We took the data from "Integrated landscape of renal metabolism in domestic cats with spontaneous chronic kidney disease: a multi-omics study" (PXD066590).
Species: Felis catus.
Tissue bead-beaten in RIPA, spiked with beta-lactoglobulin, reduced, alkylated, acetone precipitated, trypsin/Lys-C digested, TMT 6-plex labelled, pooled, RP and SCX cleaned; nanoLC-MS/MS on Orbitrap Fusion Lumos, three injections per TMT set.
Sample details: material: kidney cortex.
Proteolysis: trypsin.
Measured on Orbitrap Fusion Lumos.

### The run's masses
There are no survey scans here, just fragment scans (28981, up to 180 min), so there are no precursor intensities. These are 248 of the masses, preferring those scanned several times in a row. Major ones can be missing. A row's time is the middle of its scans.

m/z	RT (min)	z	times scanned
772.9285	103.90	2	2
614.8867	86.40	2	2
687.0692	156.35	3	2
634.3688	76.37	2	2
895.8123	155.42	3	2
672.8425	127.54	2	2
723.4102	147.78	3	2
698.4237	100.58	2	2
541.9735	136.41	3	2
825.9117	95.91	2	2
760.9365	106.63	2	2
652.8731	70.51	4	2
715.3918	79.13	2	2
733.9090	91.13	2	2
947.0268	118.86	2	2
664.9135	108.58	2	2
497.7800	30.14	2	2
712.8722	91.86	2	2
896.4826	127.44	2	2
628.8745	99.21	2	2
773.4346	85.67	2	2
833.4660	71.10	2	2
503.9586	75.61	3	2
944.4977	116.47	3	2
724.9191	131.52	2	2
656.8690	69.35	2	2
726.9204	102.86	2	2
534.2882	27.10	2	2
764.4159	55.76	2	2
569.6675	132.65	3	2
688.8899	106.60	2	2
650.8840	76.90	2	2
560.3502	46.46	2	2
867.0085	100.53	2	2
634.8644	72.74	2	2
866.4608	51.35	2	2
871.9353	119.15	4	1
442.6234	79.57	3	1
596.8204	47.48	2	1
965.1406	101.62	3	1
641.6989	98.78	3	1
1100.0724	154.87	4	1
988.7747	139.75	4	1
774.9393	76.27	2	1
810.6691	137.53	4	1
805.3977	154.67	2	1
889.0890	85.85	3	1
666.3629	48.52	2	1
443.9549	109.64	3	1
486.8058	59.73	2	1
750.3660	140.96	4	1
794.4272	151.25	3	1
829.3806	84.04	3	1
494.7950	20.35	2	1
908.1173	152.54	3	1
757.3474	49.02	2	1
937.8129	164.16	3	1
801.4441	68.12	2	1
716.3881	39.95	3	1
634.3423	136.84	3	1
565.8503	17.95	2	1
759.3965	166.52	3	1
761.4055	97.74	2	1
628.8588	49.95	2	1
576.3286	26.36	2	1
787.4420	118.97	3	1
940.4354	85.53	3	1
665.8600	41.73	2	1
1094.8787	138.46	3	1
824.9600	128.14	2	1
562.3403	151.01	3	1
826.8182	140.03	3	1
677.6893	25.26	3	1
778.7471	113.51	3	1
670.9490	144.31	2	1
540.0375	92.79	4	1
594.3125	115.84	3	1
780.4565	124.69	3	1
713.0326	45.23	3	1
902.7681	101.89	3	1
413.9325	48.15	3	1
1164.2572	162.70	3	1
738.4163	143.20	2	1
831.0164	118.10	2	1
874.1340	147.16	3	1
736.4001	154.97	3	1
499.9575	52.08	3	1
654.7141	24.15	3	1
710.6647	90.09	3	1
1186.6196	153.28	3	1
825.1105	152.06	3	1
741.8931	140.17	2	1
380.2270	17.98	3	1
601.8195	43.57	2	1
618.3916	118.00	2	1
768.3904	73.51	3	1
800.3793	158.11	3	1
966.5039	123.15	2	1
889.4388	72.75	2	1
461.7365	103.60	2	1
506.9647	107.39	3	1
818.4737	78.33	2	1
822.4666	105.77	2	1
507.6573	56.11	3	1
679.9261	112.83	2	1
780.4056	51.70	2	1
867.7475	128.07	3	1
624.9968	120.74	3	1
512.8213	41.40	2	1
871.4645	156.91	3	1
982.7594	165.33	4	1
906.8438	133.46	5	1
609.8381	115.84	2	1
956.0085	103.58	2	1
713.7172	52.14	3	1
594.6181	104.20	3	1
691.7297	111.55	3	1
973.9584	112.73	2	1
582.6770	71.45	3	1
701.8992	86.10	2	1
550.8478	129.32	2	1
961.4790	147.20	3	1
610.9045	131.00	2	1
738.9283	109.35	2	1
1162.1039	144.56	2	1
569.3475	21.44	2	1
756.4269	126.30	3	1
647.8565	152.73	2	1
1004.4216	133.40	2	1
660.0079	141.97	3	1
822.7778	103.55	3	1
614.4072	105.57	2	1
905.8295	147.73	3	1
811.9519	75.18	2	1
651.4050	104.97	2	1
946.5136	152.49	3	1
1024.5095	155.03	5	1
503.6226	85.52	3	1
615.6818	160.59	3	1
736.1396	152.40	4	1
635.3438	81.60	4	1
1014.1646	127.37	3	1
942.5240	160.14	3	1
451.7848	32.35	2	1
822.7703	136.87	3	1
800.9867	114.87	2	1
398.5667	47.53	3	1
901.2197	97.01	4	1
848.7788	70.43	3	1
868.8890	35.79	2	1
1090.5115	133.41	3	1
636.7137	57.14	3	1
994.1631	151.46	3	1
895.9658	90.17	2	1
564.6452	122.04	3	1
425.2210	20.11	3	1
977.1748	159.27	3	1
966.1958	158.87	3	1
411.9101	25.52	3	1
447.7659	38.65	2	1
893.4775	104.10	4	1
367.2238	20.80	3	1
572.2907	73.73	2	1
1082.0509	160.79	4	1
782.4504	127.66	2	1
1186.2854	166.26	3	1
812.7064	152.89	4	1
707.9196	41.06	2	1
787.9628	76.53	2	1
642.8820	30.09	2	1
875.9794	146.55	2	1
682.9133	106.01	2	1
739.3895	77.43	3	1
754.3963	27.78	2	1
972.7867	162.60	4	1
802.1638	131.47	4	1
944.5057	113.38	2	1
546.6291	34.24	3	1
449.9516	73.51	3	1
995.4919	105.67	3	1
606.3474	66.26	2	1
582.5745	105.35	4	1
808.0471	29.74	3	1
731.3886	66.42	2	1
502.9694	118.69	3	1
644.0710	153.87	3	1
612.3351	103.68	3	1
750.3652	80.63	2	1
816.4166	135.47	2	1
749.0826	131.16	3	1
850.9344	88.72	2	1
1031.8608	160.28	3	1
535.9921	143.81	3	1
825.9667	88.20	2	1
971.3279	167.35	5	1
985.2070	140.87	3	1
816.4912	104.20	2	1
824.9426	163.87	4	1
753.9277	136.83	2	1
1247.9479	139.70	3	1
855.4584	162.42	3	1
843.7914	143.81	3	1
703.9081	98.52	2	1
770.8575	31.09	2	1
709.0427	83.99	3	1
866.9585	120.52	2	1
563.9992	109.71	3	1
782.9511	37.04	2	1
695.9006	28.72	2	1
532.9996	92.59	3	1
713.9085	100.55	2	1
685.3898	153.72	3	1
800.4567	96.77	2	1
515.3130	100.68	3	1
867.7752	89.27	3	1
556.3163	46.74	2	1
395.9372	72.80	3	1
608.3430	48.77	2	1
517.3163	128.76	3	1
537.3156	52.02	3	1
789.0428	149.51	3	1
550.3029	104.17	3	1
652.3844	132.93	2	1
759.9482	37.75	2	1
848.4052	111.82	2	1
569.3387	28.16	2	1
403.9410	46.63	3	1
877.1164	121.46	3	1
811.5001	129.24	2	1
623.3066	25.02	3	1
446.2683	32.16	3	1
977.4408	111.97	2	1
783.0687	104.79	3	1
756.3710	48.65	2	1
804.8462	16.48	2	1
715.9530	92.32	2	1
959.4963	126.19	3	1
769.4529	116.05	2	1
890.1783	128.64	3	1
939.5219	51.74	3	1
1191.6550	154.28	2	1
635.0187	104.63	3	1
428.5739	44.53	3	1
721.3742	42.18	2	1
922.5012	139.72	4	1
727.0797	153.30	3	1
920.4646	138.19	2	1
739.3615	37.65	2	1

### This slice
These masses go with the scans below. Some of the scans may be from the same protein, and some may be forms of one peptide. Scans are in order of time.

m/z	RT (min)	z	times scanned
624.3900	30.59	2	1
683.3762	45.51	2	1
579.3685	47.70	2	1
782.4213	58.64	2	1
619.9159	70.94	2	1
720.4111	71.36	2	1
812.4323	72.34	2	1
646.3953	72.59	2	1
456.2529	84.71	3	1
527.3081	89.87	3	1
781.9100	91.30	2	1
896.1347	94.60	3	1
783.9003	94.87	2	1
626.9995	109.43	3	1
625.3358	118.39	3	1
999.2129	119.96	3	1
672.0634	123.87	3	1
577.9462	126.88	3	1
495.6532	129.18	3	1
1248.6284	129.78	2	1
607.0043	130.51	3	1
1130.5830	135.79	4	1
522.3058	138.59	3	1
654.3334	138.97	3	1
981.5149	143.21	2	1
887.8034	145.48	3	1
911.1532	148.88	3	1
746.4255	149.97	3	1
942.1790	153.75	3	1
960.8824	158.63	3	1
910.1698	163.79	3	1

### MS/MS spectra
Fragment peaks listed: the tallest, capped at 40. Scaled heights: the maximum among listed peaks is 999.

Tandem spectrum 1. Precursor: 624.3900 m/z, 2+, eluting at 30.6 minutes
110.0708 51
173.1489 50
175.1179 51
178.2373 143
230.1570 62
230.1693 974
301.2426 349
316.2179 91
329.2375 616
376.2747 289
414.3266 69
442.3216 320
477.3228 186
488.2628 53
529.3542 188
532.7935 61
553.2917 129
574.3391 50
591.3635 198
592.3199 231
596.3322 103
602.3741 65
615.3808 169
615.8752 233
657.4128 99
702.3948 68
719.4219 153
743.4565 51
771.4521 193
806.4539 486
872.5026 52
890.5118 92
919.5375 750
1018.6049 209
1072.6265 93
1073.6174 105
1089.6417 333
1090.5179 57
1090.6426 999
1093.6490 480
Peaks accounted for: 230.1693 is cleaved tag | 919.5375 is y6 | 329.2375 is b1 | 806.4539 is y5 | 301.2426 is a1 | 442.3216 is b2 | 376.2747 is y1 | 615.8752 is p-NH3++ | 591.3635 is y3 | 771.4521 is b5 | 529.3542 is b3 | 477.3228 is y2 | 615.3808 is p-H2O++ | 719.4219 is y4 | 657.4128 is b4 | 414.3266 is a2 | 702.3948 is y4-NH3 | 872.5026 is b6 | 743.4565 is a5 | 574.3391 is y3-NH3
First choice: [+229.1629]-VLSQNTK[+229.1629]
Confidence: firm
Other possibilities: none close
Protein: T-complex protein 1 subunit gamma (CCT3, A0ABI7XF76)

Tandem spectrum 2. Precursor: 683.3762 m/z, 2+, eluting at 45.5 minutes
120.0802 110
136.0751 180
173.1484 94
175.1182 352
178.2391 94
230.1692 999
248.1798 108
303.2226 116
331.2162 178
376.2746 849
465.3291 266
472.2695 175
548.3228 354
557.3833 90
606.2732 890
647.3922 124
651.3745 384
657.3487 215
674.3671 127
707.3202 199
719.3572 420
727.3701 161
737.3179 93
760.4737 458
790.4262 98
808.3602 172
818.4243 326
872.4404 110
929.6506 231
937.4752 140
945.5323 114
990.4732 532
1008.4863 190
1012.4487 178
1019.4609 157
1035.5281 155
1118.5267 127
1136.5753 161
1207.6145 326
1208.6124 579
Peaks accounted for: 230.1692 is cleaved tag | 606.2732 is b3 | 376.2746 is y1 | 990.4732 is b7 | 760.4737 is y5 | 719.3572 is b4 | 548.3228 is y3 | 818.4243 is b5 | 331.2162 is b1 | 1035.5281 is y7 | 674.3671 is p-H2O++ | 647.3922 is y4 | 303.2226 is a1 | 790.4262 is a5
First choice: [+229.1629]-TC[+57.0215]DLVGDK[+229.1629]
Confidence: firm
Other possibilities: none close
Protein: MRH domain-containing protein (M6PR, A0ABI7ZR65)

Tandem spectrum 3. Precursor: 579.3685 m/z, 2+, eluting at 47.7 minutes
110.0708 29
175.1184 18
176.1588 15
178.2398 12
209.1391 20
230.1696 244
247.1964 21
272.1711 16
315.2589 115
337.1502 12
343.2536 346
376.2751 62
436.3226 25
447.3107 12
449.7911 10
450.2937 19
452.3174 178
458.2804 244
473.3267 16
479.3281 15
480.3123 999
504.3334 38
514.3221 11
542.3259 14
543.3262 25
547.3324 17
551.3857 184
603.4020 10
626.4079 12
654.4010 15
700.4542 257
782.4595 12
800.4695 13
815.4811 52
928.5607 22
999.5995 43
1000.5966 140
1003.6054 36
Peaks accounted for: 343.2536 is b1 | 700.4542 is y5 | 458.2804 is b2 | 230.1696 is cleaved tag | 315.2589 is a1 | 376.2751 is y1 | 815.4811 is y6 | 504.3334 is y3 | 654.4010 is b4 | 782.4595 is b6 | 447.3107 is y2 | 626.4079 is a4 | 603.4020 is y4
First choice: [+229.1629]-LDPVGAK[+229.1629]
Confidence: firm
Other possibilities: none close
Protein: GrpE protein homolog (GRPEL1, A0ABI7ZW97)

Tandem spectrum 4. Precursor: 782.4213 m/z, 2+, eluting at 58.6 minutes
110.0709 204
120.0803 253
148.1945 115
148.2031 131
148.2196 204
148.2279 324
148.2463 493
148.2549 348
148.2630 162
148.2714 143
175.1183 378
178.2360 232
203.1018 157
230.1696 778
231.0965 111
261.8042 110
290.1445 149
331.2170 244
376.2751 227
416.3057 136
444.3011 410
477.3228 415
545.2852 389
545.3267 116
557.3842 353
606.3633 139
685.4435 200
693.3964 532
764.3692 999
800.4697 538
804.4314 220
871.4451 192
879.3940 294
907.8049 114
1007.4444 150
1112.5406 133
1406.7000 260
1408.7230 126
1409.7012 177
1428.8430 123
Peaks accounted for: 764.3692 is y7 | 230.1696 is cleaved tag | 800.4697 is b5 | 444.3011 is b2 | 175.1183 is y1 | 557.3842 is b3 | 879.3940 is y8 | 331.2170 is b1 | 685.4435 is b4 | 416.3057 is a2
First choice: [+229.1629]-TLIQN[+0.9840]C[+57.0215]GASTIR
Confidence: firm
Other possibilities: none close
Protein: T-complex protein 1 subunit gamma (CCT3, A0ABI7XF76)

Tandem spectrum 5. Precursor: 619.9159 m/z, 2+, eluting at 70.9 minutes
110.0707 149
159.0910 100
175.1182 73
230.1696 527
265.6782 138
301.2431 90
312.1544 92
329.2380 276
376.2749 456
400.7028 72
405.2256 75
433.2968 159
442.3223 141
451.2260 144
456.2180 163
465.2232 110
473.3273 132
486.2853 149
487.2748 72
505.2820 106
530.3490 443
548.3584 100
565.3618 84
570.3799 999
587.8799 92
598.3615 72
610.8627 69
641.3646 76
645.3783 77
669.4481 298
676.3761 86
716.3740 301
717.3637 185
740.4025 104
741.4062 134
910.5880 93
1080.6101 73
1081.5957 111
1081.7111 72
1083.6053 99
Peaks accounted for: 570.3799 is b3 | 230.1696 is cleaved tag | 376.2749 is y1 | 669.4481 is b4 | 329.2380 is b1 | 442.3223 is b2 | 473.3273 is y2 | 910.5880 is y6 | 301.2431 is a1
First choice: [+229.1629]-VIQVPPK[+229.1629]
Confidence: firm
Other possibilities: none close
Protein: Methanethiol oxidase (SELENBP1, A0ABI7Z859)

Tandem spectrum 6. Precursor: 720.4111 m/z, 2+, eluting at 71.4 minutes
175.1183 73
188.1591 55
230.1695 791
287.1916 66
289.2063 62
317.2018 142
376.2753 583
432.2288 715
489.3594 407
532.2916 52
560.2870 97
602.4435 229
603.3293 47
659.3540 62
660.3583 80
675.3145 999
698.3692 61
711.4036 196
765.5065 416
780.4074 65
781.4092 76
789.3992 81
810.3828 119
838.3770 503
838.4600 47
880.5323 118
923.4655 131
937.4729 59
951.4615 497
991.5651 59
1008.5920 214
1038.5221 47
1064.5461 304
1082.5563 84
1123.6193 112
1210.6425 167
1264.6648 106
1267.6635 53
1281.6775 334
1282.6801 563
Peaks accounted for: 675.3145 is b4 | 230.1695 is cleaved tag | 432.2288 is b2 | 376.2753 is y1 | 838.3770 is b5 | 951.4615 is b6 | 765.5065 is y4 | 489.3594 is y2 | 1064.5461 is b7 | 602.4435 is y3 | 1008.5920 is y6 | 711.4036 is p-H2O++ | 317.2018 is b1 | 923.4655 is a6 | 810.3828 is a5 | 880.5323 is y5 | 1123.6193 is y7 | 560.2870 is b3 | 289.2063 is a1 | 991.5651 is y6-NH3 | 532.2916 is a3
First choice: [+229.1629]-SDQDYILK[+229.1629]
Confidence: firm
Other possibilities: none close
Protein: Peptidase M24 domain-containing protein (PA2G4, A0ABI7ZN17)

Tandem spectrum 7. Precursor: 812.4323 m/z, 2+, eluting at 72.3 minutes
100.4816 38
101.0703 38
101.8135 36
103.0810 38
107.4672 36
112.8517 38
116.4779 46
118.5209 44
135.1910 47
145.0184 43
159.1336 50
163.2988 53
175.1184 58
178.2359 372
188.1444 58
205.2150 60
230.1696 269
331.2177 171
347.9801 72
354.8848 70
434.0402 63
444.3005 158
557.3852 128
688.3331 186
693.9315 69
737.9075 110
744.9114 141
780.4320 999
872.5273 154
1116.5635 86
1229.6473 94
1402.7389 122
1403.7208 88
Peaks accounted for: 780.4320 is p-CH4SO++ | 230.1696 is cleaved tag | 688.3331 is y6-CH4SO | 331.2177 is b1 | 444.3005 is b2 | 872.5273 is b6 | 557.3852 is b3 | 1229.6473 is y11-CH4SO | 1116.5635 is y10-CH4SO | 175.1184 is y1 | 101.0703 is imm(Q)
First choice: [+229.1629]-TIISLDTSQM[+15.9949]NR
Confidence: good
Other possibilities: none close
Protein: Alkylglycerone-phosphate synthase (AGPS, A0ABI7ZJI6)

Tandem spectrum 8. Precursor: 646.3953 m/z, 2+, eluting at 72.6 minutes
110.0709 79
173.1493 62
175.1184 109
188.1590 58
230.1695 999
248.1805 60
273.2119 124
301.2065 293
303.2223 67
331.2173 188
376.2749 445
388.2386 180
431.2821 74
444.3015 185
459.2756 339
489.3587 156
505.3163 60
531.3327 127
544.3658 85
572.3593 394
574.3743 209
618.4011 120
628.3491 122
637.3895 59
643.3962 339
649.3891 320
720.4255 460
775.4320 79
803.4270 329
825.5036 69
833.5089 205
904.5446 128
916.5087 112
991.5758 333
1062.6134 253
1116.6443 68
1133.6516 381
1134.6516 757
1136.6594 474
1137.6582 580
Peaks accounted for: 230.1695 is cleaved tag | 720.4255 is y4 | 376.2749 is y1 | 572.3593 is b4 | 643.3962 is b5 | 459.2756 is b3 | 991.5758 is y7 | 803.4270 is b6 | 649.3891 is y3 | 301.2065 is b1 | 833.5089 is y5 | 388.2386 is b2 | 489.3587 is y2 | 904.5446 is y6 | 273.2119 is a1 | 916.5087 is b7 | 544.3658 is a4 | 775.4320 is a6 | 431.2821 is a3 | 637.3895 is p-H2O++
First choice: [+229.1629]-ASALAC[+57.0215]LK[+229.1629]
Confidence: firm
Other possibilities: none close
Protein: Acetyltransferase component of pyruvate dehydrogenase complex (DLAT, A0ABI7ZC99)

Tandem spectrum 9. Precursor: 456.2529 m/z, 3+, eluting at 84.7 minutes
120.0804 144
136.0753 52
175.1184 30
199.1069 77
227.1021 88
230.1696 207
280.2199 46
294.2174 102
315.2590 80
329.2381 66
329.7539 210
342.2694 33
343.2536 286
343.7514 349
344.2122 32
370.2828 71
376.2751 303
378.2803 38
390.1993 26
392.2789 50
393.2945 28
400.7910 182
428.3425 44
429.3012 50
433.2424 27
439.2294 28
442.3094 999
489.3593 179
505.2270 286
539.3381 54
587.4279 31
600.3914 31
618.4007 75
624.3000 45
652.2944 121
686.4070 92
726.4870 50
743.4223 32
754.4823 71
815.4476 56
Peaks accounted for: 376.2751 is y1 | 505.2270 is b2 | 230.1696 is cleaved tag | 489.3593 is y2 | 120.0804 is imm(F) | 652.2944 is b3 | 618.4007 is y3 | 624.3000 is a3 | 600.3914 is y3-H2O | 390.1993 is b1
First choice: [+229.1629]-C[+57.0215]DFPEIK[+229.1629]
Confidence: firm
Other possibilities: none close
Protein: Sushi domain-containing protein (A0ABI7ZLC8)

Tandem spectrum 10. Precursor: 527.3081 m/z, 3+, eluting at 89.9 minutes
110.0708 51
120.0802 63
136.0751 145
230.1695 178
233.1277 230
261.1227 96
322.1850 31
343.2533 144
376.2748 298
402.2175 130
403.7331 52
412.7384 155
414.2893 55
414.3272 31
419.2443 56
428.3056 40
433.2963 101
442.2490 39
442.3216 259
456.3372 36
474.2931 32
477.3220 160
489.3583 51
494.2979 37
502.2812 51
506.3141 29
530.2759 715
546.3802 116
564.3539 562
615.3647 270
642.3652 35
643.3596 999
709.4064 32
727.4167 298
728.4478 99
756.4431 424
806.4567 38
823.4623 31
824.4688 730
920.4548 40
Peaks accounted for: 643.3596 is b4 | 824.4688 is y5 | 530.2759 is b3 | 564.3539 is y3 | 756.4431 is b5 | 376.2748 is y1 | 727.4167 is y4 | 615.3647 is a4 | 233.1277 is internal-PY-CO | 230.1695 is cleaved tag | 477.3220 is y2 | 412.7384 is y5++ | 136.0751 is imm(Y) | 402.2175 is b2 | 728.4478 is a5 | 261.1227 is internal-PY | 403.7331 is y5-H2O++ | 502.2812 is a3 | 806.4567 is y5-H2O | 709.4064 is y4-H2O
First choice: [+229.1629]-GDQLLPYSTK[+229.1629]
Confidence: firm
Other possibilities: none close
Protein: Transmembrane protein 43 (TMEM43, A0ABI7XBY5)

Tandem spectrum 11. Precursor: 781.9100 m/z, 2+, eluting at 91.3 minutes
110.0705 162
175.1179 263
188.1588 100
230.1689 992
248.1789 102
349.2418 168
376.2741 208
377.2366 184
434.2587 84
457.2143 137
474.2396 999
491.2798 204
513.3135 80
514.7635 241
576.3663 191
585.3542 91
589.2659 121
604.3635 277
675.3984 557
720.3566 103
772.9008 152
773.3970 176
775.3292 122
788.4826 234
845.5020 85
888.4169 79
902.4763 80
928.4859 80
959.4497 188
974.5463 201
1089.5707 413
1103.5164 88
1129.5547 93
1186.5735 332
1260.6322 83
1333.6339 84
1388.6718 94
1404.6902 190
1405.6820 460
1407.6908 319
Peaks accounted for: 474.2396 is y4 | 230.1689 is cleaved tag | 675.3984 is b5 | 1089.5707 is b9 | 1186.5735 is y12 | 604.3635 is b4 | 175.1179 is y1 | 788.4826 is b6 | 491.2798 is b3 | 974.5463 is b8 | 576.3663 is a4 | 959.4497 is y9 | 377.2366 is b1 | 773.3970 is p-NH3++ | 349.2418 is a1 | 772.9008 is p-H2O++ | 457.2143 is y4-NH3 | 775.3292 is y7 | 589.2659 is y5 | 1129.5547 is y11 | 845.5020 is b7 | 434.2587 is b2 | 1260.6322 is b11 | 888.4169 is y8
First choice: [+229.1629]-FGGLAIGEDNGQR
Confidence: firm
Other possibilities: none close
Protein: Alkylglycerone-phosphate synthase (AGPS, A0ABI7ZJI6)

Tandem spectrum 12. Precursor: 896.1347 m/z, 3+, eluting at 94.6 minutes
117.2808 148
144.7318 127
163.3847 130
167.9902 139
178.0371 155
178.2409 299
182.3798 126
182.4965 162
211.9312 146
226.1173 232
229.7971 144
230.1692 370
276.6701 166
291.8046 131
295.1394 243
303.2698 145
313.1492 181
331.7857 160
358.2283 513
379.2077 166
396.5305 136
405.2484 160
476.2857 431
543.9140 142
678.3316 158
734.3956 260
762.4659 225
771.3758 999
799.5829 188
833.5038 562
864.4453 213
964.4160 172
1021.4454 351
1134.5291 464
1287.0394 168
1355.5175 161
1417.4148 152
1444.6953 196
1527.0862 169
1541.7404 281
Peaks accounted for: 771.3758 is y16++ | 833.5038 is b6 | 358.2283 is b1 | 1134.5291 is y11 | 476.2857 is internal-PPPLA | 230.1692 is cleaved tag | 1021.4454 is y10 | 1541.7404 is y16 | 295.1394 is internal-PQS-H2O | 762.4659 is b5 | 1444.6953 is y15 | 313.1492 is internal-PQS | 964.4160 is y9 | 405.2484 is internal-PPPL
First choice: [+229.1629]-QPPPLAPQSPPGGVLGSGGSNQQMR
Confidence: good
Other possibilities: none close
Protein: WW domain-containing protein (YAP1, A0ABI7YEP7)

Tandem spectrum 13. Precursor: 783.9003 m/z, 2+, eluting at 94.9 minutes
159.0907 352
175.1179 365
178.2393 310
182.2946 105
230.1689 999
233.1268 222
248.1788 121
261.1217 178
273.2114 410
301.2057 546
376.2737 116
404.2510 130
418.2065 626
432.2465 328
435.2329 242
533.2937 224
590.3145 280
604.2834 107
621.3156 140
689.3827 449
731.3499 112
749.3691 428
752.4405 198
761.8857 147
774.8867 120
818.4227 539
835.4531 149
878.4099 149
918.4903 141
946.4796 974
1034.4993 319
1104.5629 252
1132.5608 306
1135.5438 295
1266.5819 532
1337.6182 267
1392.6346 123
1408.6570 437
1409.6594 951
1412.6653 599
Peaks accounted for: 230.1689 is cleaved tag | 946.4796 is b7 | 418.2065 is y3-NH3 | 301.2057 is b1 | 818.4227 is b6 | 1266.5819 is y10 | 689.3827 is b5 | 749.3691 is y5 | 273.2114 is a1 | 175.1179 is y1 | 159.0907 is imm(W) | 432.2465 is b2 | 1034.4993 is y8 | 1132.5608 is b8 | 1135.5438 is y9 | 590.3145 is b4 | 1104.5629 is a8 | 435.2329 is y3 | 533.2937 is b3 | 233.1268 is internal-PY-CO | 261.1217 is internal-PY | 878.4099 is y6 | 918.4903 is a7 | 621.3156 is y4 | 404.2510 is a2 | 774.8867 is p-H2O++ | 604.2834 is y4-NH3
First choice: [+229.1629]-AMTGVEQWPYR
Confidence: firm
Other possibilities: none close
Protein: T-complex protein 1 subunit gamma (CCT3, A0ABI7XF76)

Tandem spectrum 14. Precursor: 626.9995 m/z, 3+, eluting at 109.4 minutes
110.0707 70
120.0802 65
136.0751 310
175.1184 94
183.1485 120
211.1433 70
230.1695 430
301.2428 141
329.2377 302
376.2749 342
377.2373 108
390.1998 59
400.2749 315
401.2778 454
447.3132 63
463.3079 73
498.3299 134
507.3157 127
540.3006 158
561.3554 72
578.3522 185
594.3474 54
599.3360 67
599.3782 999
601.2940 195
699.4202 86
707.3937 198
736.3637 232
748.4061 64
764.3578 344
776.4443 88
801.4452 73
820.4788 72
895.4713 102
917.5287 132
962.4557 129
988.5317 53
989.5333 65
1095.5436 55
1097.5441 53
Peaks accounted for: 230.1695 is cleaved tag | 764.3578 is b5 | 376.2749 is y1 | 136.0751 is imm(Y) | 736.3637 is a5 | 707.3937 is y4 | 601.2940 is b4 | 578.3522 is y3 | 917.5287 is y6 | 962.4557 is b7 | 507.3157 is y2 | 820.4788 is y5 | 390.1998 is b1
First choice: [+229.1629]-C[+57.0215]GPGYPTPLEAMK[+229.1629]
Confidence: firm
Other possibilities: none close
Protein: Methanethiol oxidase (SELENBP1, A0ABI7Z859)

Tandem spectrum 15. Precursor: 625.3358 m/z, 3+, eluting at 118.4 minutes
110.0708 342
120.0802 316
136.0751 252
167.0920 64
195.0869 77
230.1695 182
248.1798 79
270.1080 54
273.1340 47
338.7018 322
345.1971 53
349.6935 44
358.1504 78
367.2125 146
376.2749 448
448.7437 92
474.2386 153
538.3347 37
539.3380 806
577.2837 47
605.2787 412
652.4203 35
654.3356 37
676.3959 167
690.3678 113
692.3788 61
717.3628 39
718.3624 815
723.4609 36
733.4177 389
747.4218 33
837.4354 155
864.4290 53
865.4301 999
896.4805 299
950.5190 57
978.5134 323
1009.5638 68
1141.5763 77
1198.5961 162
Peaks accounted for: 865.4301 is b5 | 718.3624 is b4 | 539.3380 is y2 | 376.2749 is y1 | 605.2787 is b3 | 733.4177 is y4 | 110.0708 is imm(H) | 978.5134 is b6 | 338.7018 is y3++ | 120.0802 is imm(F) | 896.4805 is y5 | 136.0751 is imm(Y) | 230.1695 is cleaved tag | 676.3959 is y3 | 1198.5961 is b8 | 837.4354 is a5 | 474.2386 is b2 | 367.2125 is y4++ | 690.3678 is a4 | 448.7437 is y5++ | 358.1504 is internal-YGH | 1141.5763 is b7 | 195.0869 is internal-GH | 1009.5638 is y6 | 167.0920 is internal-GH-CO | 950.5190 is a6 | 345.1971 is b1 | 577.2837 is a3
First choice: [+229.1629]-DEMLFIYGHYK[+229.1629]
Confidence: firm
Other possibilities: none close
Protein: Acyl-CoA-binding protein (REEP5, A0ABI7WN12)

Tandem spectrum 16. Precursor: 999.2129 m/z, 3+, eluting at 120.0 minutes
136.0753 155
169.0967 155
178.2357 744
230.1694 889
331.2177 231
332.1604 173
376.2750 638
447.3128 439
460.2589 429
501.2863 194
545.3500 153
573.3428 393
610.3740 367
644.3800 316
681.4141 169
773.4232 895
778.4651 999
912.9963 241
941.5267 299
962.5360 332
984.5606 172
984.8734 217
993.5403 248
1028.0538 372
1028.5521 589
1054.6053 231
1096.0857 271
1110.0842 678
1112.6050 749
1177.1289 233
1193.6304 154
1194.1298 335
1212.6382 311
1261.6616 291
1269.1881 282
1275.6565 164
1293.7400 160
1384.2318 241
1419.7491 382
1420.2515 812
Peaks accounted for: 778.4651 is y5 | 773.4232 is b5 | 230.1694 is cleaved tag | 376.2750 is y1 | 1028.5521 is b17++ iso1 | 447.3128 is y2 | 460.2589 is b2 | 573.3428 is b3 | 1028.0538 is b17++ | 610.3740 is y3 | 1194.1298 is b20++ iso1 | 962.5360 is b16++ | 644.3800 is b4 | 941.5267 is y6 | 993.5403 is p-NH3+++ | 912.9963 is b15++ | 331.2177 is b1 | 1054.6053 is b8 | 332.1604 is internal-YPA | 681.4141 is y4 | 169.0967 is internal-PA | 136.0753 is imm(Y) | 1193.6304 is b20++ | 545.3500 is a3
First choice: [+229.1629]-TELAEPIAVRPTSETVMYPAYAK[+229.1629]
Confidence: firm
Other possibilities: none close
Protein: Glutamate--tRNA ligase (EPRS1, A0ABI7W2Q3)

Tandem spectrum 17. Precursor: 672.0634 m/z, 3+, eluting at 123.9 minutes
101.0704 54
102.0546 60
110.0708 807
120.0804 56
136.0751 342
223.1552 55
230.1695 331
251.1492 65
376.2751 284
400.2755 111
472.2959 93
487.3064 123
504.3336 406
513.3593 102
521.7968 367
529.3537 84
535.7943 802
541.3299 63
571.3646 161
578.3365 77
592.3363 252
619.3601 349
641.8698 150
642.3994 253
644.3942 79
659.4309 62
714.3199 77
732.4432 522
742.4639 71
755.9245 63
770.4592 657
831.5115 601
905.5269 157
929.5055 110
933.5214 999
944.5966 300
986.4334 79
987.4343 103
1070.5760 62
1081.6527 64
Peaks accounted for: 933.5214 is b6 | 110.0708 is imm(H) | 535.7943 is b7++ | 770.4592 is b5 | 831.5115 is y5 | 732.4432 is y4 | 504.3336 is y2 | 619.3601 is y3 | 136.0751 is imm(Y) | 230.1695 is cleaved tag | 944.5966 is y6 | 376.2751 is y1 | 642.3994 is b4 | 592.3363 is b8++ | 905.5269 is a6 | 641.8698 is b9++ | 487.3064 is y2-NH3 | 400.2755 is b2 | 513.3593 is b3 | 742.4639 is a5 | 251.1492 is internal-HL | 1081.6527 is y7 | 755.9245 is b11++ | 541.3299 is y7++ | 1070.5760 is b7 | 102.0546 is imm(E) | 223.1552 is internal-HL-CO | 101.0704 is imm(Q)
First choice: [+229.1629]-GLLEQYHLVLDQK[+229.1629]
Confidence: firm
Other possibilities: none close
Protein: Beta-glucuronidase (GUSB, O97524)

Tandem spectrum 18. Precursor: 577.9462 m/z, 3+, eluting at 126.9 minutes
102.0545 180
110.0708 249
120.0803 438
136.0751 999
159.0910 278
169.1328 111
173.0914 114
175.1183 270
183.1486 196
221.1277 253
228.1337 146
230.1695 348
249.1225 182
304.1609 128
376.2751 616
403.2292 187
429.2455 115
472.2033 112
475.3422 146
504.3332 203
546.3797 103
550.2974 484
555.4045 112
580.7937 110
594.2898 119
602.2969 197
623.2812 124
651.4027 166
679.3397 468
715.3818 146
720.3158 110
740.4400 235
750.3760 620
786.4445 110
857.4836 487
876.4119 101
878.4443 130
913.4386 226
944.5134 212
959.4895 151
Peaks accounted for: 136.0751 is imm(Y) | 750.3760 is y6 | 550.2974 is y4 | 679.3397 is y5 | 120.0803 is imm(F) | 175.1183 is y1 | 221.1277 is a2 | 913.4386 is y7 | 403.2292 is y3 | 249.1225 is b2 | 102.0545 is imm(E) | 228.1337 is internal-VQ | 304.1609 is y2 | 472.2033 is internal-VQED | 720.3158 is b6
First choice: TFVQEDVYAEFVER
Confidence: firm
Other possibilities: none close
Protein: Aldehyde dehydrogenase domain-containing protein (ALDH2, A0ABI8ADG5)

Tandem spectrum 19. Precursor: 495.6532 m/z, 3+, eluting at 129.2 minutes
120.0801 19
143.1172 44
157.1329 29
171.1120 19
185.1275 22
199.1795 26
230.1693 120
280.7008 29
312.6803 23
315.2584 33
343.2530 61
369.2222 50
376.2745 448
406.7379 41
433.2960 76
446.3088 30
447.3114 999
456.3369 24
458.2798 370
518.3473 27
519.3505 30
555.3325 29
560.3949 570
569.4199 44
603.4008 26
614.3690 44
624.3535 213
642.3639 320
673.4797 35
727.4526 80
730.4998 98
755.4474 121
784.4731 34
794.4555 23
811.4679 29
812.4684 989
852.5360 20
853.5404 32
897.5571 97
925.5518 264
Peaks accounted for: 447.3114 is y2 | 812.4684 is b6 | 560.3949 is y3 | 376.2745 is y1 | 458.2798 is b2 | 642.3639 is b4 | 925.5518 is b7 | 624.3535 is b4-H2O | 755.4474 is b5 | 230.1693 is cleaved tag | 730.4998 is y5 | 897.5571 is a7 | 727.4526 is a5 | 343.2530 is b1 | 614.3690 is a4 | 143.1172 is internal-LG-CO | 673.4797 is y4 | 784.4731 is a6 | 315.2584 is a1 | 157.1329 is internal-IA-CO | 280.7008 is y3++ | 555.3325 is b3 | 794.4555 is b6-H2O | 185.1275 is internal-IA | 171.1120 is internal-LG
First choice: [+229.1629]-IDPSLGIIAK[+229.1629]
Confidence: firm
Other possibilities: none close
Protein: Carnitine palmitoyltransferase 1A (A0ABI8ASE5)

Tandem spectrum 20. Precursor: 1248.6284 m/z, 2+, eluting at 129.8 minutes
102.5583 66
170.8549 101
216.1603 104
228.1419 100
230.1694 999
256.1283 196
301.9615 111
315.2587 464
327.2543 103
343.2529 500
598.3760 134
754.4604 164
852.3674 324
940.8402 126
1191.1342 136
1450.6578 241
Peaks accounted for: none made
First choice: no peptide assigned

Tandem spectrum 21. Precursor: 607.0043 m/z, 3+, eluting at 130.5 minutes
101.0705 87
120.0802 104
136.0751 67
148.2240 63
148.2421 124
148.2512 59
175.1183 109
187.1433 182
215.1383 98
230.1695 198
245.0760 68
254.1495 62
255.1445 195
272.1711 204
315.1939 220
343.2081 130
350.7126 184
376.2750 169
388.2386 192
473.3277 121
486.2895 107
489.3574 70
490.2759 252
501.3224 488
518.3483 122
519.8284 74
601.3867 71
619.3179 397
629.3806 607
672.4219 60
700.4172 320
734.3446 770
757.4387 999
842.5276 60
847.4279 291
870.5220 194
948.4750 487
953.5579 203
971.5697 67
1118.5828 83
Peaks accounted for: none made
First choice: unidentified

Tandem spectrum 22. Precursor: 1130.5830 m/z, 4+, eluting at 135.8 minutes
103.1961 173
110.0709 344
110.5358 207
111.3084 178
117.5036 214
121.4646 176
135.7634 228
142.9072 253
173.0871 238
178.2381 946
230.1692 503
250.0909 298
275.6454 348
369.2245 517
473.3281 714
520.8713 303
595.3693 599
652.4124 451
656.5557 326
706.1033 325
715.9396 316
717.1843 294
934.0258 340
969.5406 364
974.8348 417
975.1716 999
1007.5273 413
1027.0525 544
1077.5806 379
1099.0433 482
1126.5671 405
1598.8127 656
Peaks accounted for: 975.1716 is b22+++ iso1 | 595.3693 is b6++ | 1027.0525 is b14++ | 230.1692 is cleaved tag | 974.8348 is b22+++ | 1077.5806 is b15++ | 969.5406 is b13++ | 110.0709 is imm(H) | 934.0258 is b12++ | 715.9396 is b8++
First choice: [+229.1629]-TYQK[+229.1629]PIIQSEYGADTIAGFHQDPPLMFSEEYQK[+229.1629]
Confidence: tentative
Other possibilities: none close
Protein: Beta-glucuronidase (GUSB, O97524), if the peptide is right

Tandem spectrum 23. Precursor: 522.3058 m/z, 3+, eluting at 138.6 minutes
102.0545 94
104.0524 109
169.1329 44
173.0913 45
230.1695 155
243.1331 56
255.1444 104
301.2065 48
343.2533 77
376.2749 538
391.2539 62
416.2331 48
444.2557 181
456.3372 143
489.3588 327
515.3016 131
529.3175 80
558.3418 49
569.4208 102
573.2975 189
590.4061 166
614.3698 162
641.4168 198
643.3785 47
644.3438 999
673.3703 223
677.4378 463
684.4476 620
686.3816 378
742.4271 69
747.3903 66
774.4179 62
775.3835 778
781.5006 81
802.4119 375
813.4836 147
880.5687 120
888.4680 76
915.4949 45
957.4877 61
Peaks accounted for: 644.3438 is b4 | 775.3835 is b5 | 376.2749 is y1 | 677.4378 is y4 | 489.3588 is y2 | 590.4061 is y3 | 230.1695 is cleaved tag | 104.0524 is imm(M) | 529.3175 is b3 | 888.4680 is b6 | 747.3903 is a5 | 957.4877 is b7-H2O | 301.2065 is b1
First choice: [+229.1629]-ALDDMISTLK[+229.1629]
Confidence: firm
Other possibilities: none close
Protein: T-complex protein 1 subunit gamma (CCT3, A0ABI7XF76)

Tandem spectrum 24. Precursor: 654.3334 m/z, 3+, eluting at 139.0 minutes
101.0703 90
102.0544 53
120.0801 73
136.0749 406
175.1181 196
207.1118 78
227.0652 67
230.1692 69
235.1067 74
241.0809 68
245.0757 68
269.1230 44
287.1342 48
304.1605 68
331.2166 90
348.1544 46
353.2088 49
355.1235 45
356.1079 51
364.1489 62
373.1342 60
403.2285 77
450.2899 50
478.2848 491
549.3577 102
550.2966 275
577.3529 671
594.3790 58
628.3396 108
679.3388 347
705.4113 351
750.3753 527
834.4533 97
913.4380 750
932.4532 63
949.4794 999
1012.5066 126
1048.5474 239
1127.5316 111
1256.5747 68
Compared with scan 18, this peptide measures about 229.16 Da heavier. Shared peaks include that scan's y1, y2, y3, y4, y5, y6 and y7. Shifted by that mass: scan 18's b2 to 478.2848, b6 to 949.4794.
Peaks accounted for: 949.4794 is b6 | 913.4380 is y7 | 577.3529 is b3 | 750.3753 is y6 | 478.2848 is b2 | 136.0749 is imm(Y) | 705.4113 is b4 | 679.3388 is y5 | 550.2966 is y4 | 1048.5474 is b7 | 175.1181 is y1 | 1012.5066 is y8 | 1127.5316 is y9 | 549.3577 is a3 | 834.4533 is b5 | 331.2166 is b1 | 101.0703 is imm(Q) | 207.1118 is internal-YA-CO | 403.2285 is y3 | 235.1067 is internal-YA | 120.0801 is imm(F) | 230.1692 is cleaved tag | 1256.5747 is y10 | 245.0757 is internal-ED | 304.1605 is y2 | 227.0652 is internal-ED-H2O | 932.4532 is b6-NH3 | 364.1489 is internal-YAE | 373.1342 is internal-QED | 102.0544 is imm(E) | 450.2899 is a2 | 287.1342 is y2-NH3 | 348.1544 is internal-AEF | 355.1235 is internal-QED-H2O
First choice: [+229.1629]-TFVQEDVYAEFVER
Confidence: firm
Other possibilities: none close
Protein: Aldehyde dehydrogenase domain-containing protein (ALDH2, A0ABI8ADG5)

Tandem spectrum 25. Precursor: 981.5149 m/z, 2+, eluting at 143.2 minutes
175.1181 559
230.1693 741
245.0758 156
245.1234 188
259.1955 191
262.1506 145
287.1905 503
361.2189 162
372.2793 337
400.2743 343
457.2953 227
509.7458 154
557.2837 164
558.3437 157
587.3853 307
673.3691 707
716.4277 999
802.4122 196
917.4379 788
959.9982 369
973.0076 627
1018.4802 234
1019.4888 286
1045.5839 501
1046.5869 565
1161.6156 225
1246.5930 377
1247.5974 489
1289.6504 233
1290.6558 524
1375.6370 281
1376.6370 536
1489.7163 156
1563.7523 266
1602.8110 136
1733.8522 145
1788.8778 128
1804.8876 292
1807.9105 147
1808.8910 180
Peaks accounted for: 716.4277 is y6 | 917.4379 is b7 | 230.1693 is cleaved tag | 673.3691 is b5 | 1046.5869 is y9 iso1 | 175.1181 is y1 | 287.1905 is b1 | 1045.5839 is y9 | 1247.5974 is b10 iso1 | 1246.5930 is b10 | 400.2743 is b2 | 372.2793 is a2 | 587.3853 is y5 | 1019.4888 is b8 iso1 | 1375.6370 is b11 | 1018.4802 is b8 | 1289.6504 is y11 | 457.2953 is b3 | 802.4122 is b6 | 259.1955 is a1 | 245.1234 is y2-NH3 | 361.2189 is y3 | 558.3437 is b4 | 245.0758 is internal-DE | 262.1506 is y2
First choice: [+229.1629]-GLGTDEDTLDEILVSR
Confidence: firm
Other possibilities: none close
Protein: Annexin (ANXA1, A0ABI7YAP7)

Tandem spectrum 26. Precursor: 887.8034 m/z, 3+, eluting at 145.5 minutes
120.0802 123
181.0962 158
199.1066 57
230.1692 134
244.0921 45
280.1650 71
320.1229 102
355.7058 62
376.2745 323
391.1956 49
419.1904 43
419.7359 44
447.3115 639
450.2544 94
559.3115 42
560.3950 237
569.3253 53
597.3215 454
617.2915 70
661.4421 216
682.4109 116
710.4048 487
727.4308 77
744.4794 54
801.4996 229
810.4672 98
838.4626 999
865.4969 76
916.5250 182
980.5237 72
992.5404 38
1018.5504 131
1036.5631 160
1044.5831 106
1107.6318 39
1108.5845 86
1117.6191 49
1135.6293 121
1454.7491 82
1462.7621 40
Peaks accounted for: 838.4626 is b5 | 447.3115 is y2 | 710.4048 is b4 | 597.3215 is b3 | 376.2745 is y1 | 560.3950 is y3 | 801.4996 is y6-CH4SO | 661.4421 is y4 | 916.5250 is y7-CH4SO | 1036.5631 is b7 | 181.0962 is internal-PT-H2O | 230.1692 is cleaved tag | 1018.5504 is b7-H2O | 120.0802 is imm(F) | 1135.6293 is b8 | 682.4109 is a4 | 1044.5831 is y8-CH4SO | 320.1229 is internal-FGD | 810.4672 is a5 | 450.2544 is b2 | 1108.5845 is y8 | 1454.7491 is b11 | 865.4969 is y6 | 980.5237 is y7 | 617.2915 is internal-PTVFGD | 199.1066 is internal-PT | 744.4794 is y5-CH4SO | 569.3253 is a3 | 1117.6191 is b8-H2O | 244.0921 is internal-QD | 419.1904 is internal-VFGD | 1462.7621 is y12-CH4SO | 1107.6318 is a8
First choice: [+229.1629]-GYFIQPTVFGDVQDGM[+15.9949]TIAK[+229.1629]
Confidence: firm
Other possibilities: none close
Protein: Aldehyde dehydrogenase domain-containing protein (ALDH2, A0ABI8ADG5)

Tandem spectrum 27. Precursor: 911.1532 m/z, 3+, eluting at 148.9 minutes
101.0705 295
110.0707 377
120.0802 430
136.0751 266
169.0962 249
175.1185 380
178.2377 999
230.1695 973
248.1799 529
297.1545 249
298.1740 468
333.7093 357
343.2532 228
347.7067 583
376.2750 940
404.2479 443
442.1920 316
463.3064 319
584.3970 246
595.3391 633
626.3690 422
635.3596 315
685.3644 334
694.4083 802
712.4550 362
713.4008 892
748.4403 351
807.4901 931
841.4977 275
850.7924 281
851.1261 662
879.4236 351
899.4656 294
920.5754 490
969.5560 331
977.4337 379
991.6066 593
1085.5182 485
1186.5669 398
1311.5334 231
Peaks accounted for: 230.1695 is cleaved tag | 807.4901 is b5 | 694.4083 is b4 | 595.3391 is b3 | 991.6066 is b7 | 347.7067 is b4++ | 920.5754 is b6 | 1085.5182 is y9 | 298.1740 is b3++ | 404.2479 is b5++ | 120.0802 is imm(F) | 1186.5669 is y10 | 175.1185 is y1 | 110.0707 is imm(H) | 685.3644 is y5 | 442.1920 is internal-PGTAD | 899.4656 is y7 | 136.0751 is imm(Y) | 169.0962 is internal-AP | 343.2532 is b1
First choice: [+229.1629]-LHDVLIAPGTADLTADVDFSYLR
Confidence: firm
Other possibilities: none close
Protein: Protein arginine methyltransferase NDUFAF7 (NDUFAF7, A0ABI7XIX0)

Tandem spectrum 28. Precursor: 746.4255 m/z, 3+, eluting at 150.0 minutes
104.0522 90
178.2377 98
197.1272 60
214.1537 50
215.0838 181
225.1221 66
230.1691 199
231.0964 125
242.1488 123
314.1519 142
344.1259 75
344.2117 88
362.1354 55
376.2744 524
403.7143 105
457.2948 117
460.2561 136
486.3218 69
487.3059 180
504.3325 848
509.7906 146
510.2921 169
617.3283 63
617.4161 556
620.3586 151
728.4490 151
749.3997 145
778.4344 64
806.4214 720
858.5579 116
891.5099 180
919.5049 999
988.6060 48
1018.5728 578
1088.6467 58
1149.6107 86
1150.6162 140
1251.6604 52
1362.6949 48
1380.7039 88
Peaks accounted for: 919.5049 is b6 | 504.3325 is y2 | 806.4214 is b5 | 1018.5728 is b7 | 617.4161 is y3 | 376.2744 is y1 | 230.1691 is cleaved tag | 487.3059 is y2-NH3 | 891.5099 is a6 | 728.4490 is y4-NH3 | 620.3586 is b3 | 749.3997 is b4 | 231.0964 is internal-TE | 242.1488 is internal-LQ | 457.2948 is b2 | 858.5579 is y5 | 104.0522 is imm(M) | 344.2117 is b1 | 1149.6107 is b8 | 344.1259 is internal-MTE-H2O | 486.3218 is y2-H2O | 1088.6467 is y7 | 362.1354 is internal-MTE | 214.1537 is internal-LQ-CO
First choice: [+229.1629]-NLYEGLVMTELQIQK[+229.1629]
Confidence: firm
Other possibilities: none close
Protein: GrpE protein homolog (GRPEL1, A0ABI7ZW97)

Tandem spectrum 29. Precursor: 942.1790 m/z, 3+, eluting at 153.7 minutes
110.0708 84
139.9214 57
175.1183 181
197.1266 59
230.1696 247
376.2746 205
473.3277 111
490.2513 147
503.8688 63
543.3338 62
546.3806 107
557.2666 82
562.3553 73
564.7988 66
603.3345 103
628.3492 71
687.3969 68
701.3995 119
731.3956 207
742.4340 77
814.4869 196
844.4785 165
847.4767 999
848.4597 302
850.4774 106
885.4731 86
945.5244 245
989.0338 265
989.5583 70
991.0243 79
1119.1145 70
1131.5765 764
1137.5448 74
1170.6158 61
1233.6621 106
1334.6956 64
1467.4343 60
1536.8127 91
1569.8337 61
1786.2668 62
Peaks accounted for: 847.4767 is b13++ | 1131.5765 is y10 | 848.4597 is y7 | 989.0338 is b16++ | 230.1696 is cleaved tag | 731.3956 is b4 | 175.1183 is y1 | 844.4785 is b5 | 490.2513 is b2 | 701.3995 is y6 | 1233.6621 is y22++ | 603.3345 is b3 | 991.0243 is y18++ | 628.3492 is b9++ | 1119.1145 is b18++ | 1569.8337 is y14
First choice: [+229.1629]-EMIQLPGTRPILDPADFLGLQDR
Confidence: firm
Other possibilities: none close
Protein: NADPH:adrenodoxin oxidoreductase, mitochondrial (FDXR, A0ABI8AL56)

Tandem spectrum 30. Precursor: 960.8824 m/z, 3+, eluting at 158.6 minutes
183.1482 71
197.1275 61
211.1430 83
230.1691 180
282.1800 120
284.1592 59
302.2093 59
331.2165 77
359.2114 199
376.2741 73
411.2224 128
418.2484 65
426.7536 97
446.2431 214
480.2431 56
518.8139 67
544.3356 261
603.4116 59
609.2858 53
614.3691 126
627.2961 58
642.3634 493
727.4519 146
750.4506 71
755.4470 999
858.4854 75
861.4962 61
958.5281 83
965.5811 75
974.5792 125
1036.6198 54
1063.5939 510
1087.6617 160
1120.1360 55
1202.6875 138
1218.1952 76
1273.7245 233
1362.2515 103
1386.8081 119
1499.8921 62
Peaks accounted for: 755.4470 is b5 | 1063.5939 is y17++ | 642.3634 is b4 | 544.3356 is y7++ | 1273.7245 is y9 | 446.2431 is b2 | 359.2114 is b1 | 230.1691 is cleaved tag | 1087.6617 is y7 | 727.4519 is a5 | 1202.6875 is y8 | 411.2224 is internal-PLAE | 614.3691 is a4 | 974.5792 is y6 | 282.1800 is internal-PLA | 1386.8081 is y10 | 958.5281 is y15++ | 211.1430 is internal-IP | 331.2165 is a1 | 1218.1952 is y20++ | 858.4854 is y13++ | 965.5811 is b7 | 376.2741 is y1 | 750.4506 is y11++ | 183.1482 is internal-IP-CO | 418.2484 is a2 | 1499.8921 is y11 | 197.1275 is internal-PV | 861.4962 is y5 | 284.1592 is internal-SPV | 302.2093 is y3++ | 603.4116 is y3 | 627.2961 is internal-PLAESE | 1120.1360 is y18++ | 1036.6198 is b8
First choice: [+229.1629]-ESPVIPLAESELLADILEEARK[+229.1629]
Confidence: firm
Other possibilities: none close
Protein: Trans-1,2-dihydrobenzene-1,2-diol dehydrogenase (BAX, A0ABI7Y8B6)

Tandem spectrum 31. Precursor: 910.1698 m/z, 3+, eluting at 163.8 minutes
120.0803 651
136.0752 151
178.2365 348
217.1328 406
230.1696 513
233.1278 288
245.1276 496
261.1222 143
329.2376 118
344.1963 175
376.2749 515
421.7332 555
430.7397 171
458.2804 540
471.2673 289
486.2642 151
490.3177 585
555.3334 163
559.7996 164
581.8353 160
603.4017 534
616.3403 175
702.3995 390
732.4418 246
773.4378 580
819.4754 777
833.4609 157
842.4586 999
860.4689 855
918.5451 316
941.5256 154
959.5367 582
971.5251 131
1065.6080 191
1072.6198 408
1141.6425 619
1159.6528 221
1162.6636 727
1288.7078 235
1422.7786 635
Peaks accounted for: 842.4586 is b6-H2O | 860.4689 is b6 | 819.4754 is y5 | 1162.6636 is y8 | 120.0803 is imm(F) | 1422.7786 is y10 | 1141.6425 is b9-H2O | 490.3177 is y2 | 959.5367 is b7 | 773.4378 is b5 | 458.2804 is b2 | 603.4017 is y3 | 376.2749 is y1 | 230.1696 is cleaved tag | 245.1276 is internal-PF | 1072.6198 is b8 | 217.1328 is internal-PF-CO | 702.3995 is b4 | 918.5451 is y6 | 233.1278 is internal-PY-CO | 732.4418 is y4 | 1288.7078 is b10-H2O | 1159.6528 is b9 | 1065.6080 is y7 | 344.1963 is internal-PFV | 555.3334 is b3 | 581.8353 is y8++ | 941.5256 is b7-H2O | 136.0752 is imm(Y) | 261.1222 is internal-PY | 329.2376 is b1
First choice: [+229.1629]-VEPFASVLSFPYPFVSEINK[+229.1629]
Confidence: firm
Other possibilities: none close
Protein: Large ribosomal subunit protein uL1m (MRPL1, A0ABI7ZLU2)

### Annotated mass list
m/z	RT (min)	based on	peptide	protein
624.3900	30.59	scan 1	[+229.1629]-VLSQNTK[+229.1629]	CCT3
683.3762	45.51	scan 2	[+229.1629]-TC[+57.0215]DLVGDK[+229.1629]	M6PR
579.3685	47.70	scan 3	[+229.1629]-LDPVGAK[+229.1629]	GRPEL1
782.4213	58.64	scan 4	[+229.1629]-TLIQN[+0.9840]C[+57.0215]GASTIR	CCT3
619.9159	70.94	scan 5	[+229.1629]-VIQVPPK[+229.1629]	SELENBP1
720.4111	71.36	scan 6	[+229.1629]-SDQDYILK[+229.1629]	PA2G4
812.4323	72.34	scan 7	[+229.1629]-TIISLDTSQM[+15.9949]NR	AGPS
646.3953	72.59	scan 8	[+229.1629]-ASALAC[+57.0215]LK[+229.1629]	DLAT
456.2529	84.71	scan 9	[+229.1629]-C[+57.0215]DFPEIK[+229.1629]	Sushi domain-containing protein (A0ABI7ZLC8)
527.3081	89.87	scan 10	[+229.1629]-GDQLLPYSTK[+229.1629]	TMEM43
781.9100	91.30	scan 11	[+229.1629]-FGGLAIGEDNGQR	AGPS
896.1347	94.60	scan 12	[+229.1629]-QPPPLAPQSPPGGVLGSGGSNQQMR	YAP1
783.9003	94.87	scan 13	[+229.1629]-AMTGVEQWPYR	CCT3
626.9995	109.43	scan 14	[+229.1629]-C[+57.0215]GPGYPTPLEAMK[+229.1629]	SELENBP1
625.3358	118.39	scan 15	[+229.1629]-DEMLFIYGHYK[+229.1629]	REEP5
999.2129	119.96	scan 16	[+229.1629]-TELAEPIAVRPTSETVMYPAYAK[+229.1629]	EPRS1
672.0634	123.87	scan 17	[+229.1629]-GLLEQYHLVLDQK[+229.1629]	GUSB
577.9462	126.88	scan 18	TFVQEDVYAEFVER	ALDH2
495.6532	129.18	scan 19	[+229.1629]-IDPSLGIIAK[+229.1629]	Carnitine palmitoyltransferase 1A (A0ABI8ASE5)
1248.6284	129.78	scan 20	not assigned	-
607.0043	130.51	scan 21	not assigned	-
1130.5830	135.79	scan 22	[+229.1629]-TYQK[+229.1629]PIIQSEYGADTIAGFHQDPPLMFSEEYQK[+229.1629] (uncertain)	GUSB, if the peptide is right
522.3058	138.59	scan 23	[+229.1629]-ALDDMISTLK[+229.1629]	CCT3
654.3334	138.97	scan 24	[+229.1629]-TFVQEDVYAEFVER	ALDH2
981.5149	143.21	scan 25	[+229.1629]-GLGTDEDTLDEILVSR	ANXA1
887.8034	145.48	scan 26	[+229.1629]-GYFIQPTVFGDVQDGM[+15.9949]TIAK[+229.1629]	ALDH2
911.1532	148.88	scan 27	[+229.1629]-LHDVLIAPGTADLTADVDFSYLR	NDUFAF7
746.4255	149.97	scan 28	[+229.1629]-NLYEGLVMTELQIQK[+229.1629]	GRPEL1
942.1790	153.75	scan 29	[+229.1629]-EMIQLPGTRPILDPADFLGLQDR	FDXR
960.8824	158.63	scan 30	[+229.1629]-ESPVIPLAESELLADILEEARK[+229.1629]	BAX
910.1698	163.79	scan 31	[+229.1629]-VEPFASVLSFPYPFVSEINK[+229.1629]	MRPL1

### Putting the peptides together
- Scans 1, 4, 13 and 23: 4 peptides of T-complex protein 1 subunit gamma (CCT3, A0ABI7XF76). These scans cover residues 9-15, 129-138, 428-438 and 450-461 of its 545 residues.
- Scans 3 and 28: 2 peptides of GrpE protein homolog (GRPEL1, A0ABI7ZW97). These scans cover residues 139-153 and 163-169 of its 217 residues.
- Scans 5 and 14: 2 peptides of Methanethiol oxidase (SELENBP1, A0ABI7Z859). These scans cover residues 17-29 and 299-305 of its 481 residues.
- Scans 7 and 11: 2 peptides of Alkylglycerone-phosphate synthase (AGPS, A0ABI7ZJI6). These scans cover residues 311-322 and 548-560 of its 715 residues.
- Scans 18, 24 and 26: 2 peptides of Aldehyde dehydrogenase domain-containing protein (ALDH2, A0ABI8ADG5). These scans cover residues 325-338 and 395-414 of its 596 residues.